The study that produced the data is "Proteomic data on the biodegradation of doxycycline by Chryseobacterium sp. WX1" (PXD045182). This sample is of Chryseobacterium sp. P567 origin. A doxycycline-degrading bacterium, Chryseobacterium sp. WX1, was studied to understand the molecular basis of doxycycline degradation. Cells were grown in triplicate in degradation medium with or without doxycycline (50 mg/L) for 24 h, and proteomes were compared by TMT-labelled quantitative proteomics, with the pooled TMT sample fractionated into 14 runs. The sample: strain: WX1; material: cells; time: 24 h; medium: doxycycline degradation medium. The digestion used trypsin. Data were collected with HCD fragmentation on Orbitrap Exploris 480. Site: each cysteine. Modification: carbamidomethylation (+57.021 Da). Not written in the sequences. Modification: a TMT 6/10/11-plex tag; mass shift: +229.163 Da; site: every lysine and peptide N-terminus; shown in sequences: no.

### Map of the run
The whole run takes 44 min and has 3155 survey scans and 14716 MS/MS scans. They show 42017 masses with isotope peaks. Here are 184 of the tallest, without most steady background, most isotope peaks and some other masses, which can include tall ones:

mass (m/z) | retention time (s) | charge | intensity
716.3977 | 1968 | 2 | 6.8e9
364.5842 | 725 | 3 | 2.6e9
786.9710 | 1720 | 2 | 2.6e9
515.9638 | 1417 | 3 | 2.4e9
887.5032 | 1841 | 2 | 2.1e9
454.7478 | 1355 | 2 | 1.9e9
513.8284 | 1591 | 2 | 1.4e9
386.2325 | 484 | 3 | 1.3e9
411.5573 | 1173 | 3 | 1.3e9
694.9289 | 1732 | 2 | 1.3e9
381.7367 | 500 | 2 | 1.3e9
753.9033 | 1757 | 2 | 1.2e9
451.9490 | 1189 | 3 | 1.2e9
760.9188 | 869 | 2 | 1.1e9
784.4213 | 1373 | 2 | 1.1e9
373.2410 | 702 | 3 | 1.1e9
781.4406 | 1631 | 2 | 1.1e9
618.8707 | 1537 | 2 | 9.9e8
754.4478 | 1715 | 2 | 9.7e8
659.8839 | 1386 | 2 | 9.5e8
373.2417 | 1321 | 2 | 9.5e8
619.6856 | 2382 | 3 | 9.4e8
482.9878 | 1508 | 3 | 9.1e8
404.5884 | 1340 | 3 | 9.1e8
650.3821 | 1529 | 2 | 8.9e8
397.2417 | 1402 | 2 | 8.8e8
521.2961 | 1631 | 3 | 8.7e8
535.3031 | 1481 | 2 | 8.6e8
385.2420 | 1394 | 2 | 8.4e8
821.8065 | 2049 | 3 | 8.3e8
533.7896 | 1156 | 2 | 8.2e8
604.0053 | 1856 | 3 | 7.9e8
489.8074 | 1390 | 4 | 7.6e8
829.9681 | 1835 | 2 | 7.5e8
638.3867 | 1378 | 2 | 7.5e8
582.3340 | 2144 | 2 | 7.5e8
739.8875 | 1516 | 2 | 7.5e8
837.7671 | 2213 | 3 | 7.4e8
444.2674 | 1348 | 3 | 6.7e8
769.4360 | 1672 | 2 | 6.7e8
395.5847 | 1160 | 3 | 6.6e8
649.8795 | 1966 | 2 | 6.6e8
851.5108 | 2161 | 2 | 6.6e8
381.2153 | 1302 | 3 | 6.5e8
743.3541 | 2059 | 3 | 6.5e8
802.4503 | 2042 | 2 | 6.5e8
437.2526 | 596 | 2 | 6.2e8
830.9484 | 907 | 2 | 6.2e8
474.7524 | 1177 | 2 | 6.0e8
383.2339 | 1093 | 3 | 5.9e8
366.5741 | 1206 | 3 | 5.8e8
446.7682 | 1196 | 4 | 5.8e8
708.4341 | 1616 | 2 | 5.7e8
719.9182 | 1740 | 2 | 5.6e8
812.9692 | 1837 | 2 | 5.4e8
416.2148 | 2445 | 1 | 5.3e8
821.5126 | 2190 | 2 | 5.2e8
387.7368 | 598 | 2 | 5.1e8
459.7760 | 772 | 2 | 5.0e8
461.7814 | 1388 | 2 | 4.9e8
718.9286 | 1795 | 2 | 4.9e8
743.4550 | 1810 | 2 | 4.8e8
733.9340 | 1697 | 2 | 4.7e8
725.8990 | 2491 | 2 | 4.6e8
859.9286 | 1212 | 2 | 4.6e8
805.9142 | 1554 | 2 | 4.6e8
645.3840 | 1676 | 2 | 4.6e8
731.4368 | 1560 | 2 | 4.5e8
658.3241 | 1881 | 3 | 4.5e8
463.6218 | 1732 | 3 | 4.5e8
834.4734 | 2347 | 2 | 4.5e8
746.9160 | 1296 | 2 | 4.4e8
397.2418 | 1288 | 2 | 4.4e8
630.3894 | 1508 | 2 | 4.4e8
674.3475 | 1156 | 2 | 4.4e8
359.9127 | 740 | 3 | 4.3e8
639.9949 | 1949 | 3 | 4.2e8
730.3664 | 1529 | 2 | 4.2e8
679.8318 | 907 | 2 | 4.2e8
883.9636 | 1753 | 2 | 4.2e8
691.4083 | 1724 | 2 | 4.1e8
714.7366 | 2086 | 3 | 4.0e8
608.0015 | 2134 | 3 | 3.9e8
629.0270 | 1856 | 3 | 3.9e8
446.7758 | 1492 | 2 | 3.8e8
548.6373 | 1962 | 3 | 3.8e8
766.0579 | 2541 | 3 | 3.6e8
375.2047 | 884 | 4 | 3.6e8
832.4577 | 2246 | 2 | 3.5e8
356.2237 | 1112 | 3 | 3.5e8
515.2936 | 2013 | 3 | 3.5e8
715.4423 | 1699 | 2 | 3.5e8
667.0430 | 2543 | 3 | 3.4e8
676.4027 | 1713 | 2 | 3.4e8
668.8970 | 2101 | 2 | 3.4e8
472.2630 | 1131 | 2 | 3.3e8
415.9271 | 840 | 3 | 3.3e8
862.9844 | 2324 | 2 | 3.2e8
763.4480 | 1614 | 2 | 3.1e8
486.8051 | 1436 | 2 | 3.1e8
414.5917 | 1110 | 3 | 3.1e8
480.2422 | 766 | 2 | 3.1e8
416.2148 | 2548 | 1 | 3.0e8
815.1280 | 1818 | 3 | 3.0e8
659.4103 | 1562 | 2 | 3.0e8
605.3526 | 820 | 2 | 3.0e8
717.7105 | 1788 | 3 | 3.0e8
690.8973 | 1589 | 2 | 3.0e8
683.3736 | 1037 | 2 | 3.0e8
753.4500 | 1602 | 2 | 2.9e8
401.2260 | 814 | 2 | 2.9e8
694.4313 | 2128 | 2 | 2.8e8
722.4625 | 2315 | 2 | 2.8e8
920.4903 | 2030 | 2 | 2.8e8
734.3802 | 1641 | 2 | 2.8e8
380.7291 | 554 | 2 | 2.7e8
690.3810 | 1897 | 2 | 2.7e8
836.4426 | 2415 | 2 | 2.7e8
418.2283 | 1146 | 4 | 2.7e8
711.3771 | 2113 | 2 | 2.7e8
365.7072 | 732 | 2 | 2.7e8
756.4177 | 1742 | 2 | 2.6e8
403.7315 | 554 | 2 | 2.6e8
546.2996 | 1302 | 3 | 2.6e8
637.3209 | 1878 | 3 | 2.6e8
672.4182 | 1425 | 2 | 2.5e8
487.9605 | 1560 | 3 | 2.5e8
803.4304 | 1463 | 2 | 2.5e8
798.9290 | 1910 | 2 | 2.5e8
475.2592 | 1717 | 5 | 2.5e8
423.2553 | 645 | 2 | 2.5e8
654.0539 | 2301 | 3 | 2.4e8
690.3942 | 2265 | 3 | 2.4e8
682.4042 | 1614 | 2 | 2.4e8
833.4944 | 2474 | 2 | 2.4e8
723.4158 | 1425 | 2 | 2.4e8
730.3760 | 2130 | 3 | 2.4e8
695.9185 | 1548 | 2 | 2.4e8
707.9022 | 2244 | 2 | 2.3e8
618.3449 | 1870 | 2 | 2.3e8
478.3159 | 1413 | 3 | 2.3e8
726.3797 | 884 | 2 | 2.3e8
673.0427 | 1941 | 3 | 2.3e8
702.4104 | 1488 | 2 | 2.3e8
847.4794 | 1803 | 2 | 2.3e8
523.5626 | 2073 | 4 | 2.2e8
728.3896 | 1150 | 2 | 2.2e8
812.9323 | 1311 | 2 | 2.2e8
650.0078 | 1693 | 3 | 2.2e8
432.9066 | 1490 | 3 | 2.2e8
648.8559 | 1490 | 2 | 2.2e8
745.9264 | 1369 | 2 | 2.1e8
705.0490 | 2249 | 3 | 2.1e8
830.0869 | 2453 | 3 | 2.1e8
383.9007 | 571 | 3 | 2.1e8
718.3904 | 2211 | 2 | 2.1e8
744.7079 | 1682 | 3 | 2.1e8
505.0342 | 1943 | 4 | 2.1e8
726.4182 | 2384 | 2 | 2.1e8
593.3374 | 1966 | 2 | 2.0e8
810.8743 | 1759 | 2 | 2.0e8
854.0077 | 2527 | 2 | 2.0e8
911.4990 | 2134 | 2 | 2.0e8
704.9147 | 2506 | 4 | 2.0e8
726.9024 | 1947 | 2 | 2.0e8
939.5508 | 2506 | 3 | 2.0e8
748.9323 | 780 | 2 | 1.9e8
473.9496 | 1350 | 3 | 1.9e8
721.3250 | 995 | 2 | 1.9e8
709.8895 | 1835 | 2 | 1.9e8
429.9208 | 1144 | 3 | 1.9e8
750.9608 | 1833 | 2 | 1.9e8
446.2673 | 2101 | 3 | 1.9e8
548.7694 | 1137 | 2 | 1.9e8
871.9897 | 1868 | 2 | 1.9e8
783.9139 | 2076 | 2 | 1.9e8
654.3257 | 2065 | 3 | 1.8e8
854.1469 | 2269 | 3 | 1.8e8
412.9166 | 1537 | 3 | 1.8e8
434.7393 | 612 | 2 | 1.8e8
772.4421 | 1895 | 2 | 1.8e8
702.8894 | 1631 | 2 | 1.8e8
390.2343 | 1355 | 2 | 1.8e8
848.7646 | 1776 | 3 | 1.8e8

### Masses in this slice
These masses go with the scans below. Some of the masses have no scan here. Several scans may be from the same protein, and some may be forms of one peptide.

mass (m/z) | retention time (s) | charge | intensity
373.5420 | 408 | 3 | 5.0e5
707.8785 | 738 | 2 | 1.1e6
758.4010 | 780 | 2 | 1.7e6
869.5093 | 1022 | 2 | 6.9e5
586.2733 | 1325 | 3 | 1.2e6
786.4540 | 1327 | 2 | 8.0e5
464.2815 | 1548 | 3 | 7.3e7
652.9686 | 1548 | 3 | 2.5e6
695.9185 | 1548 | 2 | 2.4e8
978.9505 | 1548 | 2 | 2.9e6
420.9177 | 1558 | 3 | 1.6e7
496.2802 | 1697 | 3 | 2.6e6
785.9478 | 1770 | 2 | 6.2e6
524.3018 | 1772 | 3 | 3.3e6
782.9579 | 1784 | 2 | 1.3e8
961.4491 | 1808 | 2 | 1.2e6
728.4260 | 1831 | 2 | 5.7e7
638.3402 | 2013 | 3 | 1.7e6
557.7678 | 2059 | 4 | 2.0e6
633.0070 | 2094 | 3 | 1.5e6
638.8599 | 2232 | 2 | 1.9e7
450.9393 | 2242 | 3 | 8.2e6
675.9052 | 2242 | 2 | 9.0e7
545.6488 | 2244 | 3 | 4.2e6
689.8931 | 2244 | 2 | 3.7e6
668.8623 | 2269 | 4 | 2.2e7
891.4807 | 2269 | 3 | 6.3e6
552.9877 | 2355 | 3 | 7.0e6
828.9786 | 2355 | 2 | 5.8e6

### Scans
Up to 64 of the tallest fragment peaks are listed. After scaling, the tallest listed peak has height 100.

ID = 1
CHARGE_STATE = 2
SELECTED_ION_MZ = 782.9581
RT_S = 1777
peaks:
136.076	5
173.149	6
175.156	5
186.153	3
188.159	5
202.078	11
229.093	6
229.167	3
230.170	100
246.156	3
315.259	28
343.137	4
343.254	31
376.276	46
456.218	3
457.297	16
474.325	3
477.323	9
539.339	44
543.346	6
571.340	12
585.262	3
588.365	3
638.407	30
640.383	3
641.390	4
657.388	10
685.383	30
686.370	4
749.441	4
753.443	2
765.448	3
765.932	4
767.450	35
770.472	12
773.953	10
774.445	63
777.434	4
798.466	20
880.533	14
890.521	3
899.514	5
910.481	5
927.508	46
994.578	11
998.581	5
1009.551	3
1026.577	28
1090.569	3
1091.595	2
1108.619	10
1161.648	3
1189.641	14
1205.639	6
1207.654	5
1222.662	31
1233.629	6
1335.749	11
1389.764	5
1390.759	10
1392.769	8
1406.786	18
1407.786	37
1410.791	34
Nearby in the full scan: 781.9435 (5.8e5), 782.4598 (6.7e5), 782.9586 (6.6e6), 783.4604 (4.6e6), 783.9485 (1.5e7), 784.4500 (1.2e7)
Rank 1: INNNIEVYK 99%
Protein: Dipeptidyl-peptidase (EU348_11795, A0A411DN70, Chryseobacterium indologenes)
Fragment matches: {"imm(Y)": 136.076, "internal-NN": 229.093, "tag ion": 230.170, "a1": 315.259, "internal-NNN": 343.137, "b1": 343.254, "y1": 376.276, "internal-NNNI": 456.218, "b2": 457.297, "y2": 539.339, "a3": 543.346, "b3": 571.340, "y3": 638.407, "a4": 657.388, "b4": 685.383, "y4-H2O": 749.441, "y4": 767.450, "a5": 770.472, "precursor-H2O++": 773.953, "precursor-NH3++": 774.445, "b5": 798.466, "y5": 880.533, "a6": 899.514, "b6-NH3": 910.481, "b6": 927.508, "y6": 994.578, "a7": 998.581, "b7-NH3": 1009.551, "b7": 1026.577, "y7-NH3": 1091.595, "y7": 1108.619, "a8": 1161.648, "b8": 1189.641, "y8-NH3": 1205.639, "y8": 1222.662}

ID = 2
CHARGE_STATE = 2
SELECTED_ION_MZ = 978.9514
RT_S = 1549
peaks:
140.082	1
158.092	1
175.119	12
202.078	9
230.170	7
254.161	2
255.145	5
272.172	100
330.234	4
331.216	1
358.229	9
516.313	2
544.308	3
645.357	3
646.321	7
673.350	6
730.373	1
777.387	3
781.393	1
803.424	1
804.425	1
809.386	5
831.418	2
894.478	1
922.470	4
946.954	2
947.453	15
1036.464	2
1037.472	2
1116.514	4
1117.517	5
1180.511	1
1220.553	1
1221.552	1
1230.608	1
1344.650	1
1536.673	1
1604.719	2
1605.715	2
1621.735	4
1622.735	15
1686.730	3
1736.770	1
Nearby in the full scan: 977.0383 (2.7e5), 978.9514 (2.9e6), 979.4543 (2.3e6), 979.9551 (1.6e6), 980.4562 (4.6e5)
Rank 1: QWEGTM(ox)SDINYDPR 99%
Protein: Dipeptidyl-peptidase (EU348_11795, A0A411DN70, Chryseobacterium indologenes)
Fragment matches: {"y1-NH3": 158.092, "y1": 175.119, "tag ion": 230.170, "y2-H2O": 254.161, "y2-NH3": 255.145, "y2": 272.172, "a1": 330.234, "b1": 358.229, "a2": 516.313, "b2": 544.308, "a3": 645.357, "b3": 673.350, "b4": 730.373, "y6": 777.387, "a5": 803.424, "a5 isotope": 804.425, "b5": 831.418, "precursor-CH4SO++": 946.954, "b8-CH4SO": 1116.514, "b8-CH4SO isotope": 1117.517, "b8": 1180.511, "y11-CH4SO": 1220.553, "y11-CH4SO isotope": 1221.552, "b12-CH4SO": 1621.735}

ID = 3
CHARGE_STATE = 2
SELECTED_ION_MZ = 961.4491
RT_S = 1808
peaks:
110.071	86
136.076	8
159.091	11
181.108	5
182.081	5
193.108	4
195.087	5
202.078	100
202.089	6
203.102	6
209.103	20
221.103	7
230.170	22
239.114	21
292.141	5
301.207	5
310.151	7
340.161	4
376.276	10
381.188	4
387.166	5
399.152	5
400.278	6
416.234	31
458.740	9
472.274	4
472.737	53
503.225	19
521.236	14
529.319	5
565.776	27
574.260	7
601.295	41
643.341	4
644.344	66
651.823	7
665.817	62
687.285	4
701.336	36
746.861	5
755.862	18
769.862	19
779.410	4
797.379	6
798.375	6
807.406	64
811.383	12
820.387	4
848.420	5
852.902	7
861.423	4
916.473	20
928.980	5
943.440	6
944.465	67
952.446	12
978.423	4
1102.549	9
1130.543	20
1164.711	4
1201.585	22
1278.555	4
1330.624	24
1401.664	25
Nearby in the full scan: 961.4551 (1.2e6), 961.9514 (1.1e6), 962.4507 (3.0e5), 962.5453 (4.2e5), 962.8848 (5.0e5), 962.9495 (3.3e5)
Rank 1: ADIDYHWAEAHTTY 99%
Protein: Small ribosomal subunit protein uS3 (rpsC, A0A1Z3W7F5, Chryseobacterium indologenes)
Fragment matches: {"imm(H)": 110.071, "imm(Y)": 136.076, "imm(W)": 159.091, "internal-AH-CO": 181.108, "y1": 182.081, "internal-TT": 203.102, "internal-AH": 209.103, "internal-HT-H2O": 221.103, "tag ion": 230.170, "internal-HT": 239.114, "internal-AHT-H2O": 292.141, "b1": 301.207, "internal-AHT": 310.151, "internal-HTT": 340.161, "internal-WAE": 387.166, "b2": 416.234, "y4-H2O": 503.225, "y4": 521.236, "b3": 529.319, "b7++": 565.776, "y5-H2O": 574.260, "b8++": 601.295, "b4": 644.344, "b9++": 665.817, "b10++": 701.336, "b11++": 769.862, "a5": 779.410, "b5": 807.406, "b12-H2O++": 811.383, "b12++": 820.387, "a6": 916.473, "b6": 944.465, "precursor-H2O++": 952.446, "y8": 978.423, "a7": 1102.549, "b7": 1130.543, "b8": 1201.585, "y10": 1278.555, "b9": 1330.624, "b10": 1401.664}

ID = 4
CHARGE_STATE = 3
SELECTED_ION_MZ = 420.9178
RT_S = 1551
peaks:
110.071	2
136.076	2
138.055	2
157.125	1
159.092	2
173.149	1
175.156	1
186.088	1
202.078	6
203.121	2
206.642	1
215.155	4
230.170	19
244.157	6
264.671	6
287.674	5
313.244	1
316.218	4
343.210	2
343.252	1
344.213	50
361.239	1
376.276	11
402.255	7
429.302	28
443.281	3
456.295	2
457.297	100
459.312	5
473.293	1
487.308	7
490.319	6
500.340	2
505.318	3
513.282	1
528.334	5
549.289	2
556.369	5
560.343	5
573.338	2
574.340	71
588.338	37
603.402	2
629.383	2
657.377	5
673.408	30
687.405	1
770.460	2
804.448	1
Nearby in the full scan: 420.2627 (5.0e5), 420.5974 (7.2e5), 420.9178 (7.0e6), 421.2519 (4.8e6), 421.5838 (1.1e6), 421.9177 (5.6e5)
Rank 1: NIMVDT(-h2o)K 80%; alternatively NIMVD(-h2o)TK 5%
Protein: Dipeptidyl-peptidase (EU348_11795, A0A411DN70, Chryseobacterium indologenes)
Fragment matches (first sequence): {"tag ion": 230.170, "y3++": 287.674, "a1": 316.218, "b1": 344.213, "y1": 376.276, "a2": 429.302, "b2": 457.297, "y2": 459.312, "a3": 560.343, "y3": 574.340, "b3": 588.338, "y4": 673.408, "b4": 687.405, "y5": 804.448}

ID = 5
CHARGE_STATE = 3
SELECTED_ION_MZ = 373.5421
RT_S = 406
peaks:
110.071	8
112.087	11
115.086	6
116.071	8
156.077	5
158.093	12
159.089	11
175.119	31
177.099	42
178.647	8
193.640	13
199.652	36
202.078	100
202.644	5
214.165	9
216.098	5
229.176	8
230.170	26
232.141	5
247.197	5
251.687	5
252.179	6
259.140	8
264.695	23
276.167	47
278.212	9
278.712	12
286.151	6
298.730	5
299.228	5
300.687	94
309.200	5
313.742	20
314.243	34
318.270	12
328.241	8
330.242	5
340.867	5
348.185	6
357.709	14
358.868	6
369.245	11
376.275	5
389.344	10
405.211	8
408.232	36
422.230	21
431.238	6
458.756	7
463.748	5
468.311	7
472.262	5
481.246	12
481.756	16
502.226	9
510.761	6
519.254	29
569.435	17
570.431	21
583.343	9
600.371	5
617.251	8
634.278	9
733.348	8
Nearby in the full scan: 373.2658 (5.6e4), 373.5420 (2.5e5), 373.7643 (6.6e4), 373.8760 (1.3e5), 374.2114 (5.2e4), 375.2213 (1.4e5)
Rank 1: RVDNETR 99%
Protein: Dipeptidyl-peptidase (EU348_11795, A0A411DN70, Chryseobacterium indologenes)
Fragment matches: {"imm(R-NH3)": 112.087, "y1-NH3": 158.093, "y1": 175.119, "b1++": 193.640, "tag ion": 230.170, "y2-NH3": 259.140, "y2": 276.167, "b3++": 300.687, "b4++": 357.709, "y3": 405.211, "b5++": 422.230, "b6-H2O++": 463.748, "b2-NH3": 468.311, "y4-NH3": 502.226, "y4": 519.254, "b3-NH3": 583.343, "b3": 600.371, "y5-NH3": 617.251, "y5": 634.278, "y6": 733.348}

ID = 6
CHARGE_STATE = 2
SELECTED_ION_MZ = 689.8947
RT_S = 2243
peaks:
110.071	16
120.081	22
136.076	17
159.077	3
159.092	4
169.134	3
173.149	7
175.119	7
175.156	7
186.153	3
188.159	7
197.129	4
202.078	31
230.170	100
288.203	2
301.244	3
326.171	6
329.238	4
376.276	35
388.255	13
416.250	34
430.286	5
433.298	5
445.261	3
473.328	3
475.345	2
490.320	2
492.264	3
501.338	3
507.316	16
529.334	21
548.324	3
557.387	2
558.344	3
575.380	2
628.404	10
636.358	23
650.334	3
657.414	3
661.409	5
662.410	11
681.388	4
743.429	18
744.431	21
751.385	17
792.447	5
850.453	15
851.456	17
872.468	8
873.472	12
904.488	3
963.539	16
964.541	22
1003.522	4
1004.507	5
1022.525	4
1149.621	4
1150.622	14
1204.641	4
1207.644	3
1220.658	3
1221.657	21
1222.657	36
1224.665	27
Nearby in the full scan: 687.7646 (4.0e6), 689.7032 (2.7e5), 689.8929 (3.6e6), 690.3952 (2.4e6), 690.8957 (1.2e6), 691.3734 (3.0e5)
Rank 1: WLVDEMK 50%; alternatively WIVDEMK 50%
Protein: Dipeptidyl-peptidase (EU348_11795, A0A411DN70, Chryseobacterium indologenes)
Fragment matches (first sequence): {"imm(W)": 159.092, "tag ion": 230.170, "y1": 376.276, "a1": 388.255, "b1": 416.250, "a2": 501.338, "y2": 507.316, "b2": 529.334, "b3": 628.404, "y3": 636.358, "b4": 743.429, "y4": 751.385, "y5": 850.453, "b5": 872.468, "y6": 963.539}

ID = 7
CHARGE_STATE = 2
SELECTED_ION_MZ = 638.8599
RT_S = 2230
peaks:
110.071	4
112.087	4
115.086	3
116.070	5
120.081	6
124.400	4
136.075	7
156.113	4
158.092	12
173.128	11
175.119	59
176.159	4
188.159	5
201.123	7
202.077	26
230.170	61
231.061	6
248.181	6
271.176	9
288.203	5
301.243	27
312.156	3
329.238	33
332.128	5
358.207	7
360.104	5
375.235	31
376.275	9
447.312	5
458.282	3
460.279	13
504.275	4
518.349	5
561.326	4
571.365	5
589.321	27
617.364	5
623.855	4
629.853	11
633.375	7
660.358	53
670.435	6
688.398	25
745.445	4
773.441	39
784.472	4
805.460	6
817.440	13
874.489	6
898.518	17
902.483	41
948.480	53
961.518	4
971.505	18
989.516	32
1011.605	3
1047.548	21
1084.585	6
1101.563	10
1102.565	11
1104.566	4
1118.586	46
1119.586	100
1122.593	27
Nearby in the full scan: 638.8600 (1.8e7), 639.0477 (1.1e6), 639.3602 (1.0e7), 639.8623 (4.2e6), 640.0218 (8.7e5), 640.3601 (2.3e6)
Rank 1: VMEALESIR 99%
Protein: NifU family protein (AOB46_17675, A0A0N1KRZ3, Chryseobacterium indologenes)
Fragment matches: {"imm(R-NH3)": 112.087, "y1-NH3": 158.092, "internal-SI-CO": 173.128, "y1": 175.119, "internal-SI": 201.123, "tag ion": 230.170, "y2-NH3": 271.176, "y2": 288.203, "a1": 301.243, "b1": 329.238, "internal-MEA": 332.128, "y3-NH3": 358.207, "y3": 375.235, "b2": 460.279, "y4": 504.275, "a3": 561.326, "b3": 589.321, "y5": 617.364, "precursor-H2O++": 629.853, "b4": 660.358, "y6": 688.398, "a5": 745.445, "b5": 773.441, "y7": 817.440, "a6": 874.489, "b6": 902.483, "y8": 948.480, "a7": 961.518, "b7-H2O": 971.505, "b7": 989.516, "b8-H2O": 1084.585}

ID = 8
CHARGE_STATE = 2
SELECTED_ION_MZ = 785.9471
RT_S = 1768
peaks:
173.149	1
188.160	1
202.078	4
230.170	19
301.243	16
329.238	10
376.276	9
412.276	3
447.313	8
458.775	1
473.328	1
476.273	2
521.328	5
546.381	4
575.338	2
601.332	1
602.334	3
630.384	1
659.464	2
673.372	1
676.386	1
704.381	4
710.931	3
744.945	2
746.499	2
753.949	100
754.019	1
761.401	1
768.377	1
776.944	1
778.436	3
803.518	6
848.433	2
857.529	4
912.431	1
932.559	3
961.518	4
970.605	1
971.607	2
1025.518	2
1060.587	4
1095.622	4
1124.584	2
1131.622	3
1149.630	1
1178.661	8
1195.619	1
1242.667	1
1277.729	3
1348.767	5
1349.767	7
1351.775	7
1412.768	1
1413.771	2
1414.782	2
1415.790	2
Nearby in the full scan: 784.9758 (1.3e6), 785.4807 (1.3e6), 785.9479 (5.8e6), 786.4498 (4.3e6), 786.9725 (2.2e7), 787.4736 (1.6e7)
Rank 1: VM(ox)YEGSLVAK 99%
Protein: Dipeptidyl-peptidase (EU348_11795, A0A411DN70, Chryseobacterium indologenes)
Fragment matches: {"tag ion": 230.170, "a1": 301.243, "b1": 329.238, "y1": 376.276, "b2-CH4SO": 412.276, "y2": 447.313, "b2": 476.273, "y3": 546.381, "b3-CH4SO": 575.338, "y4": 659.464, "b4-CH4SO": 704.381, "y5": 746.499, "precursor-CH4SO++": 753.949, "b5-CH4SO": 761.401, "b4": 768.377, "precursor-H2O++": 776.944, "y6": 803.518, "b6-CH4SO": 848.433, "b6": 912.431, "y7": 932.559, "b7-CH4SO": 961.518, "b7": 1025.518, "b8-CH4SO": 1060.587, "y8": 1095.622, "b8": 1124.584, "b9-CH4SO": 1131.622, "y9-CH4SO": 1178.661, "b9": 1195.619, "y9": 1242.667}

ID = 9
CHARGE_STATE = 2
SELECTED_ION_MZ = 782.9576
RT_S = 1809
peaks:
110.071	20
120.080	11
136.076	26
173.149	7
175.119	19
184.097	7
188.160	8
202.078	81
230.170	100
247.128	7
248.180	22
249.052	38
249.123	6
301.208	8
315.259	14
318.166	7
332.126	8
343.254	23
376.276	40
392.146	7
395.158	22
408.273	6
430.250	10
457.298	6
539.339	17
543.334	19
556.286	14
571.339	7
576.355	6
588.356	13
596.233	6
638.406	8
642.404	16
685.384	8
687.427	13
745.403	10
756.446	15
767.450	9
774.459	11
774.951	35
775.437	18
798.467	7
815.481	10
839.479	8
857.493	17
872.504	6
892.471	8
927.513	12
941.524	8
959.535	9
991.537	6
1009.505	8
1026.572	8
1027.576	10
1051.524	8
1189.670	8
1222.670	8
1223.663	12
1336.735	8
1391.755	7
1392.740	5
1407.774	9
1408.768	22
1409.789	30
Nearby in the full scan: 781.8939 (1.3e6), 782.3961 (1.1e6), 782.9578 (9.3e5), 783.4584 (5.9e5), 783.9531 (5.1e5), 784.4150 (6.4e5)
The same precursor as scan 1. The peaks in common include that scan's b5, b6, b7, y1, y2, y3, y4 and y8.
Rank 1: INNNIEVYK 99%
Protein: Dipeptidyl-peptidase (EU348_11795, A0A411DN70, Chryseobacterium indologenes)
Fragment matches: {"imm(Y)": 136.076, "tag ion": 230.170, "a1": 315.259, "b1": 343.254, "y1": 376.276, "b2": 457.298, "y2": 539.339, "b3": 571.339, "y3": 638.406, "b4": 685.384, "y4": 767.450, "b5": 798.467, "b6": 927.513, "b7": 1026.572, "y8": 1222.670}

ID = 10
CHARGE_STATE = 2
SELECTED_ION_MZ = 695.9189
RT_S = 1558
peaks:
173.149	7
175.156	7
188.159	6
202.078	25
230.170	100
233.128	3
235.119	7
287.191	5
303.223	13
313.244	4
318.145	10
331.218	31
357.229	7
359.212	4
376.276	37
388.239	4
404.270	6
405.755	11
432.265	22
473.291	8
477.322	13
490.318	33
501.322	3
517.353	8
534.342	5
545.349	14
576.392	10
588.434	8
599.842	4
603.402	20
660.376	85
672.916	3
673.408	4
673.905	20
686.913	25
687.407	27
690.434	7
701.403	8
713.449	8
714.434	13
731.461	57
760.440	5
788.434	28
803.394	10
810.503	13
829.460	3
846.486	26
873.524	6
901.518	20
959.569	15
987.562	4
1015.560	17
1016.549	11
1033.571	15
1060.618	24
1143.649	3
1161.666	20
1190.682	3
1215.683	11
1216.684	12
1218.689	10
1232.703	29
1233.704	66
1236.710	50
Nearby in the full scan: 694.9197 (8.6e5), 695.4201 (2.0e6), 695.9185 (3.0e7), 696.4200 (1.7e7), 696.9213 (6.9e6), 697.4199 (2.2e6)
Rank 1: TTLDQLNK 99%
Protein: a variant or close relative of Dipeptidyl-peptidase (EU348_11795, A0A411DN70, Chryseobacterium indologenes)
Fragment matches: {"tag ion": 230.170, "a1": 303.223, "b1": 331.218, "y1": 376.276, "a2": 404.270, "b2": 432.265, "y2-NH3": 473.291, "y2": 490.318, "a3": 517.353, "b3": 545.349, "y3": 603.402, "b4": 660.376, "precursor-H2O++": 686.913, "precursor-NH3++": 687.407, "y4-H2O": 713.449, "y4-NH3": 714.434, "y4": 731.461, "a5": 760.440, "b5": 788.434, "y5-NH3": 829.460, "y5": 846.486, "a6": 873.524, "b6": 901.518, "y6": 959.569, "a7": 987.562, "b7": 1015.560, "y7": 1060.618}

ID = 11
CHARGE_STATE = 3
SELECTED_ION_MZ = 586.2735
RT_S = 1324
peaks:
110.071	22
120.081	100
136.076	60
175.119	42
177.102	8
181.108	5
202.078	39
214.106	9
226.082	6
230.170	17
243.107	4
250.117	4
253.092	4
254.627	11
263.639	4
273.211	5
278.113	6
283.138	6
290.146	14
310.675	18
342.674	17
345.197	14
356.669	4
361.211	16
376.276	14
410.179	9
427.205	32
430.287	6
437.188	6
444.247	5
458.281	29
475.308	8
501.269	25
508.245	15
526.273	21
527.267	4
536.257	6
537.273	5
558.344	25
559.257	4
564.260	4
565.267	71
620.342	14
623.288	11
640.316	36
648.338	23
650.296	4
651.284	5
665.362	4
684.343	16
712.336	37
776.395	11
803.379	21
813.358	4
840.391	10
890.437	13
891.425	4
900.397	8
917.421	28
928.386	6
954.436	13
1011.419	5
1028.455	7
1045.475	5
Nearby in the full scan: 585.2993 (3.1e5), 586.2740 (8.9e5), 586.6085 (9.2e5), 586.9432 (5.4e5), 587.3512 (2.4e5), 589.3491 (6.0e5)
Rank 1: MM(ox)GFQNYNVHDR 98%
Protein: DUF2723 domain-containing protein (EU348_11280, A0A411DN68, Chryseobacterium indologenes)
Fragment matches: {"imm(H)": 110.071, "imm(F)": 120.081, "imm(Y)": 136.076, "y1": 175.119, "y3++": 214.106, "tag ion": 230.170, "internal-QN": 243.107, "internal-NY-CO": 250.117, "internal-HD": 253.092, "y4++": 263.639, "internal-NY": 278.113, "y2": 290.146, "b1": 361.211, "y3-NH3": 410.179, "y3": 427.205, "b2-CH4SO": 444.247, "b3-CH4SO": 501.269, "b2": 508.245, "y4": 526.273, "a3": 537.273, "b3": 565.267, "y5-NH3": 623.288, "y5": 640.316, "b4-CH4SO": 648.338, "a4": 684.343, "b4": 712.336, "b5-CH4SO": 776.395, "y6": 803.379, "b5": 840.391, "b6-CH4SO": 890.437, "y7-NH3": 900.397, "y7": 917.421, "b6": 954.436, "y8-NH3": 1028.455, "y8": 1045.475}

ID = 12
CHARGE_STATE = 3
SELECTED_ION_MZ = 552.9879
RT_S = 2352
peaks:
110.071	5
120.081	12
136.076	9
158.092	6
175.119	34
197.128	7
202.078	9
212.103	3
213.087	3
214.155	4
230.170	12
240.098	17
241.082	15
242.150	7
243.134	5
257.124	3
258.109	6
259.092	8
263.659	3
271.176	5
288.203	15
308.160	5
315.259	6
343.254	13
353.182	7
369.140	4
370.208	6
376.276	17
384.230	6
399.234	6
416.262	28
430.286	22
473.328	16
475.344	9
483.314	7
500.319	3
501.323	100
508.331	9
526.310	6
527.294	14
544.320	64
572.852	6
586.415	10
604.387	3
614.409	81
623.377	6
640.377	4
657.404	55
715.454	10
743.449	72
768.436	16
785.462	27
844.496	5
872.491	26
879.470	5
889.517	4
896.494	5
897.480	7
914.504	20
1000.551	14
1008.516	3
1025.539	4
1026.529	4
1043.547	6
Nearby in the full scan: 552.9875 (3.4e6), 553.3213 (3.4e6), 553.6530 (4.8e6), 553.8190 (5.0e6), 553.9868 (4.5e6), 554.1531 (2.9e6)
Rank 1: ISALEEQLQQIR 99%
Protein: Keratin, type I cytoskeletal 10 (KRT10, P13645, Homo sapiens) (or a close relative), a common contaminant
Fragment matches: {"y1-NH3": 158.092, "y1": 175.119, "internal-QL-CO": 214.155, "tag ion": 230.170, "internal-EQ-H2O": 240.098, "internal-EE-H2O": 241.082, "internal-QL": 242.150, "internal-LE": 243.134, "internal-QQ": 257.124, "internal-EQ": 258.109, "internal-EE": 259.092, "y2-NH3": 271.176, "y2": 288.203, "a1": 315.259, "b1": 343.254, "internal-QLQ": 370.208, "y3-NH3": 399.234, "y3": 416.262, "b2": 430.286, "a3": 473.328, "b3-H2O": 483.314, "b3": 501.323, "y4-H2O": 526.310, "y4-NH3": 527.294, "y4": 544.320, "a4": 586.415, "b4": 614.409, "y5-NH3": 640.377, "y5": 657.404, "a5": 715.454, "b5": 743.449, "y6-NH3": 768.436, "y6": 785.462, "a6": 844.496, "b6": 872.491, "y7-H2O": 896.494, "y7-NH3": 897.480, "y7": 914.504, "b7": 1000.551, "y8-H2O": 1025.539, "y8-NH3": 1026.529, "y8": 1043.547}

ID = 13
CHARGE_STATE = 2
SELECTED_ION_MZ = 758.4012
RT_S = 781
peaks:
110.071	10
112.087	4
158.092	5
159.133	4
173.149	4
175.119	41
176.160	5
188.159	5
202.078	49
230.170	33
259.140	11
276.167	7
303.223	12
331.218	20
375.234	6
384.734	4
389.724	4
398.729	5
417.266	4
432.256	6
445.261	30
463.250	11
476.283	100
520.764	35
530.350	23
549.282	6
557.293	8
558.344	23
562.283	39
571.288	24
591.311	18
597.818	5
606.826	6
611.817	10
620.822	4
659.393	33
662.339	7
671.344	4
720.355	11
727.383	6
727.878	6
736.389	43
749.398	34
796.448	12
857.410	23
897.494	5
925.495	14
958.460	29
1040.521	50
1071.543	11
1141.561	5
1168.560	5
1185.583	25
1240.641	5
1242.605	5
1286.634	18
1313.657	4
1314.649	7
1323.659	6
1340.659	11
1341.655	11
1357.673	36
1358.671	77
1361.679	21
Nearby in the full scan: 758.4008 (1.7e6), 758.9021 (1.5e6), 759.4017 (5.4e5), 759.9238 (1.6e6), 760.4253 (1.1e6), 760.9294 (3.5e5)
Rank 1: TNITHEDTVTR 99%
Protein: NifU family protein (AOB46_17675, A0A0N1KRZ3, Chryseobacterium indologenes)
Fragment matches: {"imm(H)": 110.071, "imm(R-NH3)": 112.087, "y1-NH3": 158.092, "y1": 175.119, "tag ion": 230.170, "y2-NH3": 259.140, "y2": 276.167, "a1": 303.223, "b1": 331.218, "y3": 375.234, "b5-H2O++": 389.724, "b5++": 398.729, "a2": 417.266, "b2": 445.261, "b6++": 463.250, "y4": 476.283, "b7++": 520.764, "a3": 530.350, "b3": 558.344, "b8-H2O++": 562.283, "b8++": 571.288, "y5": 591.311, "b9-H2O++": 611.817, "b9++": 620.822, "b4": 659.393, "b10-H2O++": 662.339, "b10++": 671.344, "y6": 720.355, "precursor-H2O++": 749.398, "b5": 796.448, "y7": 857.410, "a6": 897.494, "b6": 925.495, "y8": 958.460, "b7": 1040.521, "y9": 1071.543, "b8": 1141.561, "y10-NH3": 1168.560, "y10": 1185.583, "b9": 1240.641}

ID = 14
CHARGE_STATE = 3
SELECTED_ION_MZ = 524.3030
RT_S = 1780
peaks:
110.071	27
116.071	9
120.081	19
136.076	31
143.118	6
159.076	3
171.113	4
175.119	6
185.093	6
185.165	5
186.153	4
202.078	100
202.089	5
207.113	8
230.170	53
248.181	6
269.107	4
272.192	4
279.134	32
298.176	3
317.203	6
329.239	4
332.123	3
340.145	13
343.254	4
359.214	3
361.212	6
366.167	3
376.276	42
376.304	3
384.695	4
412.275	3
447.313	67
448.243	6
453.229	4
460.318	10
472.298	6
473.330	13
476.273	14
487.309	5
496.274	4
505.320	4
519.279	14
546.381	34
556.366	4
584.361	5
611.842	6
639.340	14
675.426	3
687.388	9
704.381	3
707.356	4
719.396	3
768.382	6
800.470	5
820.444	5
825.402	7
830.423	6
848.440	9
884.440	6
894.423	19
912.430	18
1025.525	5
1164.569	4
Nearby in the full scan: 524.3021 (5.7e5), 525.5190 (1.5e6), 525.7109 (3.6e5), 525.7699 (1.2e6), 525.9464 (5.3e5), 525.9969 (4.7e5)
Same neutral mass as scan 8, at another charge and at about the same time. The peaks in common include that scan's b1, b2, b4, b6, b7, y1, y2 and y3.
Rank 1: VM(ox)YEGSLVAK 99%
Protein: Dipeptidyl-peptidase (EU348_11795, A0A411DN70, Chryseobacterium indologenes)
Fragment matches: {"imm(Y)": 136.076, "tag ion": 230.170, "b1": 329.239, "y1": 376.276, "b2-CH4SO": 412.275, "y2": 447.313, "b2": 476.273, "y3": 546.381, "b3": 639.340, "b4-CH4SO": 704.381, "b4": 768.382, "b5": 825.402, "b6-CH4SO": 848.440, "a6": 884.440, "b6-H2O": 894.423, "b6": 912.430, "b7": 1025.525}

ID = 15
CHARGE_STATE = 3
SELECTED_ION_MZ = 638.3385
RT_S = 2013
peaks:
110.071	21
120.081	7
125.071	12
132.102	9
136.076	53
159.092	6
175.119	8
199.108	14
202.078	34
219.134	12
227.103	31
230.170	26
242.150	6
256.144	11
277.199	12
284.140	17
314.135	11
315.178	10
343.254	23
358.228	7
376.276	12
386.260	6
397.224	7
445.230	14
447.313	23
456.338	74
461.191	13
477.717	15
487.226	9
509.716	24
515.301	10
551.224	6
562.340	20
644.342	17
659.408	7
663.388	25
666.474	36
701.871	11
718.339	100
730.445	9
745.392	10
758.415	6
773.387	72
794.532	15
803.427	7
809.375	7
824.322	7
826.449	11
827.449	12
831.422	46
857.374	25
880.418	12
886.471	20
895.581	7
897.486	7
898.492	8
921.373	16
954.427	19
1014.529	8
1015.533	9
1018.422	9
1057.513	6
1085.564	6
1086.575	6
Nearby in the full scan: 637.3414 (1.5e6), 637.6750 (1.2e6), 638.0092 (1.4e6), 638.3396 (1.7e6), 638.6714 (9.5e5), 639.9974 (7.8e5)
Rank 1: LIPIQTPPSADGDM(ox)GR 99%
Protein: DUF2723 domain-containing protein (EU348_11280, A0A411DN68, Chryseobacterium indologenes)
Fragment matches: {"y1": 175.119, "tag ion": 230.170, "y3-CH4SO": 315.178, "b1": 343.254, "b2": 456.338, "y9++": 461.191, "y10-CH4SO++": 477.717, "y5-CH4SO": 487.226, "y10++": 509.716, "y5": 551.224, "b4": 666.474, "b5": 794.532, "y8": 824.322, "y9-CH4SO": 857.374, "b6": 895.581, "y9": 921.373, "y10-CH4SO": 954.427, "y10": 1018.422}

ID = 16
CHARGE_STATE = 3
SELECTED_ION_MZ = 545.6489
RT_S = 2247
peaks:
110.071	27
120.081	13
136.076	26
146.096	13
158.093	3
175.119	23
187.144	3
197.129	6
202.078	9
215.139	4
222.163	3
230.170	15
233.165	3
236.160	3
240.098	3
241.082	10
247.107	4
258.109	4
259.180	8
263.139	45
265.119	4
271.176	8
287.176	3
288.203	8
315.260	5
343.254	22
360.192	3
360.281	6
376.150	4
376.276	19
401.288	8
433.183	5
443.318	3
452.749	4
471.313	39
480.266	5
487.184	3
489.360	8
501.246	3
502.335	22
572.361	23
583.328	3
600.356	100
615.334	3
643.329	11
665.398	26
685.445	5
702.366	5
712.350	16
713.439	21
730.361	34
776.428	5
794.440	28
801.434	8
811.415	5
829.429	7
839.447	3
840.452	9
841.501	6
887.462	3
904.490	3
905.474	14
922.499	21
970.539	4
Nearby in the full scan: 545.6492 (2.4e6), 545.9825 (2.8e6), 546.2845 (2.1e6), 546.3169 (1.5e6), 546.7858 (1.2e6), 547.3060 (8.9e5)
Rank 1: no confident match

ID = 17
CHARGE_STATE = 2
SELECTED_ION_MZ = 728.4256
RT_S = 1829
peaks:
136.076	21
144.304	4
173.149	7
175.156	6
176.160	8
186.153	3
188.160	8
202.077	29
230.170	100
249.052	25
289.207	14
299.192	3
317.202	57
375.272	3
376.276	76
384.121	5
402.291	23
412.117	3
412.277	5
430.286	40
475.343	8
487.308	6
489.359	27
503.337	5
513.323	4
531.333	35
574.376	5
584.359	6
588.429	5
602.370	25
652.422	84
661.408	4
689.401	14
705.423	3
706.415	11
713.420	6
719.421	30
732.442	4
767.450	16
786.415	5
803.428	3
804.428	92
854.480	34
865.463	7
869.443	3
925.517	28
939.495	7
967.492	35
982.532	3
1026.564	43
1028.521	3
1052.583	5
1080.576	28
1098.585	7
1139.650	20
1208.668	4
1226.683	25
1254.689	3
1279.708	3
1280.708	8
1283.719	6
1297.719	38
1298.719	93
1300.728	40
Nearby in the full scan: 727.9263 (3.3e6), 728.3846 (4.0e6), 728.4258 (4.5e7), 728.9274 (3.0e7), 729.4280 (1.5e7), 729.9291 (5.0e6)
Rank 1: SITASDYLK 99%
Protein: DUF2723 domain-containing protein (EU348_11280, A0A411DN68, Chryseobacterium indologenes)
Fragment matches: {"imm(Y)": 136.076, "tag ion": 230.170, "a1": 289.207, "b1": 317.202, "y1": 376.276, "a2": 402.291, "b2-H2O": 412.277, "b2": 430.286, "y2": 489.359, "a3": 503.337, "b3-H2O": 513.323, "b3": 531.333, "a4": 574.376, "b4-H2O": 584.359, "b4": 602.370, "y3": 652.422, "a5": 661.408, "b5": 689.401, "precursor-H2O++": 719.421, "y4": 767.450, "b6-H2O": 786.415, "b6": 804.428, "y5": 854.480, "y6": 925.517, "a7": 939.495, "b7": 967.492, "y7": 1026.564, "a8": 1052.583, "b8": 1080.576, "y8": 1139.650}

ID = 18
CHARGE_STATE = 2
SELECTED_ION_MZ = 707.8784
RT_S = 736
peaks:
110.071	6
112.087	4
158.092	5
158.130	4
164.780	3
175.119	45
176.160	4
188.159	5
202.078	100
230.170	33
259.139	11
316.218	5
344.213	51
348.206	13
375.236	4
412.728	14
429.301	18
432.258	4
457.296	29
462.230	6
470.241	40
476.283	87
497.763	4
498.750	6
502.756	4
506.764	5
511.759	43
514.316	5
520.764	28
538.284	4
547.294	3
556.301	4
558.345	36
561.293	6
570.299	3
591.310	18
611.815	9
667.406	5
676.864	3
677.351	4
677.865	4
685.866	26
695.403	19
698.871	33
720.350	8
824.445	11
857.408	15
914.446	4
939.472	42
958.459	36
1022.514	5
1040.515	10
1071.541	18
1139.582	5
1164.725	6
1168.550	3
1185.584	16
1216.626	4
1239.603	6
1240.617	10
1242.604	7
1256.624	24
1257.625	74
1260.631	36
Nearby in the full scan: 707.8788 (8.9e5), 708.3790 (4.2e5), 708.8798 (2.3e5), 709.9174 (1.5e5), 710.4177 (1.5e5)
Against scan 13, the neutral mass is about 101.05 Da lighter. The peaks in common include that scan's y1, y3, y4, y5, y6, y7, y8 and y9. Shifted by that mass: scan 13's b2 to 344.213 (b1 here), b3 to 457.296 (b2 here), b4 to 558.345 (b3 here), b5 to 695.403 (b4 here), b6 to 824.445 (b5 here).
Rank 1: NITHEDTVTR 99%
Protein: NifU family protein (AOB46_17675, A0A0N1KRZ3, Chryseobacterium indologenes)
Fragment matches: {"imm(H)": 110.071, "imm(R-NH3)": 112.087, "y1-NH3": 158.092, "y1": 175.119, "tag ion": 230.170, "y2-NH3": 259.139, "a1": 316.218, "b1": 344.213, "y3": 375.236, "b5++": 412.728, "a2": 429.301, "b2": 457.296, "b6++": 470.241, "y4": 476.283, "b7-H2O++": 511.759, "b7++": 520.764, "b3": 558.345, "b8-H2O++": 561.293, "b8++": 570.299, "y5": 591.310, "b9-H2O++": 611.815, "a4": 667.406, "b4": 695.403, "precursor-H2O++": 698.871, "y6": 720.350, "b5": 824.445, "y7": 857.408, "b6": 939.472, "y8": 958.459, "b7-H2O": 1022.514, "b7": 1040.515, "y9": 1071.541, "b8": 1139.582}

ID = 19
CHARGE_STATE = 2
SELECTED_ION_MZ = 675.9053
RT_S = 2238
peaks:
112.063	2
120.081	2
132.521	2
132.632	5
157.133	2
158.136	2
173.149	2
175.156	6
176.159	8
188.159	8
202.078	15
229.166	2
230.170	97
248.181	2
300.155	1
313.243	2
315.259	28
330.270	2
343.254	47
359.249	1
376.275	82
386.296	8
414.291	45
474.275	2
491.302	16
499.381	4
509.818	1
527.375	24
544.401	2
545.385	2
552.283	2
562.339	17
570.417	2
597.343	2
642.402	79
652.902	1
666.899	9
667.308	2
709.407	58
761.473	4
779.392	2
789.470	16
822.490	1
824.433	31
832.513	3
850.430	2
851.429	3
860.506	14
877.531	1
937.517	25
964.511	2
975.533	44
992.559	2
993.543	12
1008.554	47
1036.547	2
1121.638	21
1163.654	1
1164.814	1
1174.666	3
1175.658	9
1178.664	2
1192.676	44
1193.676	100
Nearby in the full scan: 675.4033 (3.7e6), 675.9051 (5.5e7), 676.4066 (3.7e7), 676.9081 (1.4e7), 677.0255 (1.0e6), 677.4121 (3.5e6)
Rank 1: LALDFADK 99%
Protein: TolC family protein (EU348_18935, A0A411DS24, Chryseobacterium indologenes)
Fragment matches: {"imm(F)": 120.081, "tag ion": 230.170, "internal-ALD": 300.155, "a1": 315.259, "b1": 343.254, "y1-NH3": 359.249, "y1": 376.275, "a2": 386.296, "b2": 414.291, "y2-NH3": 474.275, "y2": 491.302, "a3": 499.381, "b3": 527.375, "y3": 562.339, "b4": 642.402, "precursor-H2O++": 666.899, "y4": 709.407, "a5": 761.473, "b5": 789.470, "y5": 824.433, "a6": 832.513, "b6": 860.506, "y6": 937.517, "b7": 975.533, "y7": 1008.554}

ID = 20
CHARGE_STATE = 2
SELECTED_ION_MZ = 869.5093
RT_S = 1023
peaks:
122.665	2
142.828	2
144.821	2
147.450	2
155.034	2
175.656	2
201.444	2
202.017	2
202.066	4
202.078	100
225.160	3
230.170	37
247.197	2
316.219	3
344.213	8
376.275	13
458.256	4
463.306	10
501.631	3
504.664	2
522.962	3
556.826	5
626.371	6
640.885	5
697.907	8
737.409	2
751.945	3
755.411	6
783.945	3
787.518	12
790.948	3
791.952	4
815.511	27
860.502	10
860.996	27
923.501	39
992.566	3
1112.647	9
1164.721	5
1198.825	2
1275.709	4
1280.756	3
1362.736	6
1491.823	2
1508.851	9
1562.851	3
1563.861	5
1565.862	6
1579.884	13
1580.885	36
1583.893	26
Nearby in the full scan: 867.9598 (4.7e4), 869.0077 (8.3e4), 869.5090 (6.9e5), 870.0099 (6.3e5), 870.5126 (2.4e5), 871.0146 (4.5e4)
Rank 1: NNKPAEYSK 99%
Protein: Dipeptidyl-peptidase (EU348_11795, A0A411DN70, Chryseobacterium indologenes)
Fragment matches: {"tag ion": 230.170, "a1": 316.219, "b1": 344.213, "y1": 376.275, "b2": 458.256, "y2": 463.306, "b6++": 556.826, "y3": 626.371, "y7++": 640.885, "y8++": 697.907, "y4-H2O": 737.409, "y4": 755.411, "a3": 787.518, "b3": 815.511, "precursor-H2O++": 860.502, "precursor-NH3++": 860.996, "y6": 923.501, "b6": 1112.647, "b7": 1275.709, "y7": 1280.756, "b8": 1362.736}

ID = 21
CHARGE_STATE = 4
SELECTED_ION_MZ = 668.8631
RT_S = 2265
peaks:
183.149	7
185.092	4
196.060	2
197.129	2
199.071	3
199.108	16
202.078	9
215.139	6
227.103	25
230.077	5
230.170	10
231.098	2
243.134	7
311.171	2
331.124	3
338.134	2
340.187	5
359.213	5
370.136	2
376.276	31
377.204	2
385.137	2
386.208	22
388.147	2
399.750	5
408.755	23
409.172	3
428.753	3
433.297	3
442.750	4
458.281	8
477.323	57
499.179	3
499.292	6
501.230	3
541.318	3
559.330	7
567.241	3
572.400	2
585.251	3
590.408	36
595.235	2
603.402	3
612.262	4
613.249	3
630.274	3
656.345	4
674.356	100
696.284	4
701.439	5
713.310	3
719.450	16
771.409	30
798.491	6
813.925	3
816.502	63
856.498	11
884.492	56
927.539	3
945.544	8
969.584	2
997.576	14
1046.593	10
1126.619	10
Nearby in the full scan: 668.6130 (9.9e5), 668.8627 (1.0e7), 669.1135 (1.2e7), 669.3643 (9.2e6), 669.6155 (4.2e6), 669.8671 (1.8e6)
Rank 1: EVTDPILEGTDNLTEPELTK 99%
Protein: Dipeptidyl-peptidase (EU348_11795, A0A411DN70, Chryseobacterium indologenes)
Fragment matches: {"internal-LT-H2O": 197.129, "internal-EP-CO": 199.108, "internal-LT": 215.139, "internal-EP": 227.103, "internal-DN": 230.077, "tag ion": 230.170, "internal-TE": 231.098, "internal-LE": 243.134, "internal-TDN": 331.124, "internal-PEL": 340.187, "b1": 359.213, "y1": 376.276, "internal-GTDN": 388.147, "y5-H2O++": 399.750, "y5++": 408.755, "b2": 458.281, "y2": 477.323, "b3-H2O": 541.318, "b3": 559.330, "y3-H2O": 572.400, "y3": 590.408, "b4-H2O": 656.345, "b4": 674.356, "y4-H2O": 701.439, "y4": 719.450, "b5": 771.409, "y5-H2O": 798.491, "y5": 816.502, "a6": 856.498, "b6": 884.492, "y6-H2O": 927.539, "y6": 945.544, "a7": 969.584, "b7": 997.576, "y7": 1046.593, "b8": 1126.619}

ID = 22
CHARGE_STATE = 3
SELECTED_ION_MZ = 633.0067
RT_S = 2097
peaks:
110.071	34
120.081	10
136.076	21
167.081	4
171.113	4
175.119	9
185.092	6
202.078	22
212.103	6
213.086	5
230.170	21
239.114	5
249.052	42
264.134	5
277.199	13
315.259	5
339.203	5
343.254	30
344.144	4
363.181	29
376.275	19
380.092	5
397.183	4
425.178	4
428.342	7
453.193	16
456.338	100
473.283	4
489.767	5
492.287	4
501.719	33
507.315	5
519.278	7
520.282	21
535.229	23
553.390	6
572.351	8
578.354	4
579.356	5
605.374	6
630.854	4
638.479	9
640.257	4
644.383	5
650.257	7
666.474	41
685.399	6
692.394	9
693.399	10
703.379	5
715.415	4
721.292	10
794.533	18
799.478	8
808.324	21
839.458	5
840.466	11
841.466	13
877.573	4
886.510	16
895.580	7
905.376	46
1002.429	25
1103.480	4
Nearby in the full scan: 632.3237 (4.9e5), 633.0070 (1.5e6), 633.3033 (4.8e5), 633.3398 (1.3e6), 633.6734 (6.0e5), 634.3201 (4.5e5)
Compared with scan 15, this peptide measures about 16.00 Da lighter. Shared peaks include that scan's b1, b2, b4, b5, b6 and y1. Shifted by that mass, divided by the ion's charge: scan 15's y5 to 535.229, y8 to 808.324, y9 to 905.376, y9++ to 453.193, y10 to 1002.429.
Rank 1: LIPIQTPPSADGDMGR 99%
Protein: DUF2723 domain-containing protein (EU348_11280, A0A411DN68, Chryseobacterium indologenes)
Fragment matches: {"internal-PS-H2O": 167.081, "y1": 175.119, "internal-PS": 185.092, "tag ion": 230.170, "a1": 315.259, "internal-PIQ": 339.203, "b1": 343.254, "y3": 363.181, "a2": 428.342, "y9++": 453.193, "b2": 456.338, "y10++": 501.719, "y5": 535.229, "b3": 553.390, "a4": 638.479, "y6": 650.257, "b4": 666.474, "y7": 721.292, "b5": 794.533, "y8": 808.324, "b6-H2O": 877.573, "b6": 895.580, "y9": 905.376, "y10": 1002.429, "y11": 1103.480}

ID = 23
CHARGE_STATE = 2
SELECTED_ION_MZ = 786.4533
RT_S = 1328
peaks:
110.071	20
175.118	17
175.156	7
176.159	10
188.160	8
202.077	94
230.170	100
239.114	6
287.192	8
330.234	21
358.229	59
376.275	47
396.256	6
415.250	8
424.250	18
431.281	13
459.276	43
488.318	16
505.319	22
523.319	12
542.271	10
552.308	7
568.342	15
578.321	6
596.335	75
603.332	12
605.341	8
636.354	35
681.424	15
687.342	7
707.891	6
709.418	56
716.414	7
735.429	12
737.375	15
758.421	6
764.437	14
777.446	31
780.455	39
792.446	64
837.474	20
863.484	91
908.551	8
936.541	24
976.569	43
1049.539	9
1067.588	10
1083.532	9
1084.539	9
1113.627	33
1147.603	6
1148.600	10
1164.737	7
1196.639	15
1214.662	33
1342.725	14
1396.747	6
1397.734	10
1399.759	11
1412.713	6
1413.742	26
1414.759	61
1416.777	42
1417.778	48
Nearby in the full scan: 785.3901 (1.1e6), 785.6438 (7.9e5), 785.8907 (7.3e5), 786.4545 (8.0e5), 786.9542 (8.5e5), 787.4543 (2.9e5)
Rank 1: QTHLAGVMEK 99%
Protein: Dipeptidyl-peptidase (EU348_11795, A0A411DN70, Chryseobacterium indologenes)
Fragment matches: {"imm(H)": 110.071, "tag ion": 230.170, "internal-TH": 239.114, "a1": 330.234, "b1": 358.229, "y1": 376.275, "a2": 431.281, "b2": 459.276, "y2": 505.319, "a3": 568.342, "b3-H2O": 578.321, "b3": 596.335, "y3": 636.354, "a4": 681.424, "b4": 709.418, "y4": 735.429, "precursor-H2O++": 777.446, "b5": 780.455, "y5": 792.446, "b6": 837.474, "y6": 863.484, "a7": 908.551, "b7": 936.541, "y7": 976.569, "b8": 1067.588, "y8": 1113.627, "b9": 1196.639}

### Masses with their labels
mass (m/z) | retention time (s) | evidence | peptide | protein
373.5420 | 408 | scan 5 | RVDNETR | Dipeptidyl-peptidase (A0A411DN70)
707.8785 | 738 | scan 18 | NITHEDTVTR | NifU family protein (A0A0N1KRZ3)
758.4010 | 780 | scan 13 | TNITHEDTVTR | NifU family protein (A0A0N1KRZ3)
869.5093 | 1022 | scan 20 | NNKPAEYSK | Dipeptidyl-peptidase (A0A411DN70)
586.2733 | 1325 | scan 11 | MM(ox)GFQNYNVHDR | DUF2723 domain-containing protein (A0A411DN68)
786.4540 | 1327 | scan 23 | QTHLAGVMEK | Dipeptidyl-peptidase (A0A411DN70)
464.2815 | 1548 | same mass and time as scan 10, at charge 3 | TTLDQLNK | a variant or close relative of Dipeptidyl-peptidase (A0A411DN70)
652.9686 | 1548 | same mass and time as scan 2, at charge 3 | QWEGTM(ox)SDINYDPR | Dipeptidyl-peptidase (A0A411DN70)
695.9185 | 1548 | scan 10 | TTLDQLNK | a variant or close relative of Dipeptidyl-peptidase (A0A411DN70)
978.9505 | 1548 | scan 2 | QWEGTM(ox)SDINYDPR | Dipeptidyl-peptidase (A0A411DN70)
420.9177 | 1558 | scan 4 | NIMVDT(-h2o)K (site uncertain) | Dipeptidyl-peptidase (A0A411DN70)
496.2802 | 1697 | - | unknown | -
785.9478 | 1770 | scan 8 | VM(ox)YEGSLVAK | Dipeptidyl-peptidase (A0A411DN70)
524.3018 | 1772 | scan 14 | VM(ox)YEGSLVAK | Dipeptidyl-peptidase (A0A411DN70)
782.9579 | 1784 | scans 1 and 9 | INNNIEVYK | Dipeptidyl-peptidase (A0A411DN70)
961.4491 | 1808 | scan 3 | ADIDYHWAEAHTTY | rpsC
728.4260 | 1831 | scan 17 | SITASDYLK | DUF2723 domain-containing protein (A0A411DN68)
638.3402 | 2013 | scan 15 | LIPIQTPPSADGDM(ox)GR | DUF2723 domain-containing protein (A0A411DN68)
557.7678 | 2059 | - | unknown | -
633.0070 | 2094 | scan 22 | LIPIQTPPSADGDMGR | DUF2723 domain-containing protein (A0A411DN68)
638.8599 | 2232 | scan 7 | VMEALESIR | NifU family protein (A0A0N1KRZ3)
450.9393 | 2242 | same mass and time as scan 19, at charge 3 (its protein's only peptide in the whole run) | LALDFADK | TolC family protein (A0A411DS24) (rests on one peptide)
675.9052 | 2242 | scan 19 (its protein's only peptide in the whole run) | LALDFADK | TolC family protein (A0A411DS24) (rests on one peptide)
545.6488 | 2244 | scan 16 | unknown | -
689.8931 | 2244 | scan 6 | WLVDEMK (I or L uncertain) | Dipeptidyl-peptidase (A0A411DN70)
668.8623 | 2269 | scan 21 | EVTDPILEGTDNLTEPELTK | Dipeptidyl-peptidase (A0A411DN70)
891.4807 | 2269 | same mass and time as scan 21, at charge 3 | EVTDPILEGTDNLTEPELTK | Dipeptidyl-peptidase (A0A411DN70)
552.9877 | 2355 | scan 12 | ISALEEQLQQIR | KRT10 of Homo sapiens (or a close relative), a contaminant
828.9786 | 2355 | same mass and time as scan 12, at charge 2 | ISALEEQLQQIR | KRT10 of Homo sapiens (or a close relative), a contaminant

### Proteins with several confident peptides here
- Scans 1, 2, 4, 5, 6, 8, 9, 10, 14, 20, 21 and 23: 10 peptides of Dipeptidyl-peptidase (EU348_11795, A0A411DN70, Chryseobacterium indologenes) or of its close relatives.
- Scans 7, 13 and 18: 3 peptides of NifU family protein (AOB46_17675, A0A0N1KRZ3, Chryseobacterium indologenes). These scans cover residues 3-22 of its 82 residues.
- Scans 11, 15, 17 and 22: 3 peptides of DUF2723 domain-containing protein (EU348_11280, A0A411DN68, Chryseobacterium indologenes). These scans cover residues 459-467, 653-664 and 917-932 of its 1161 residues.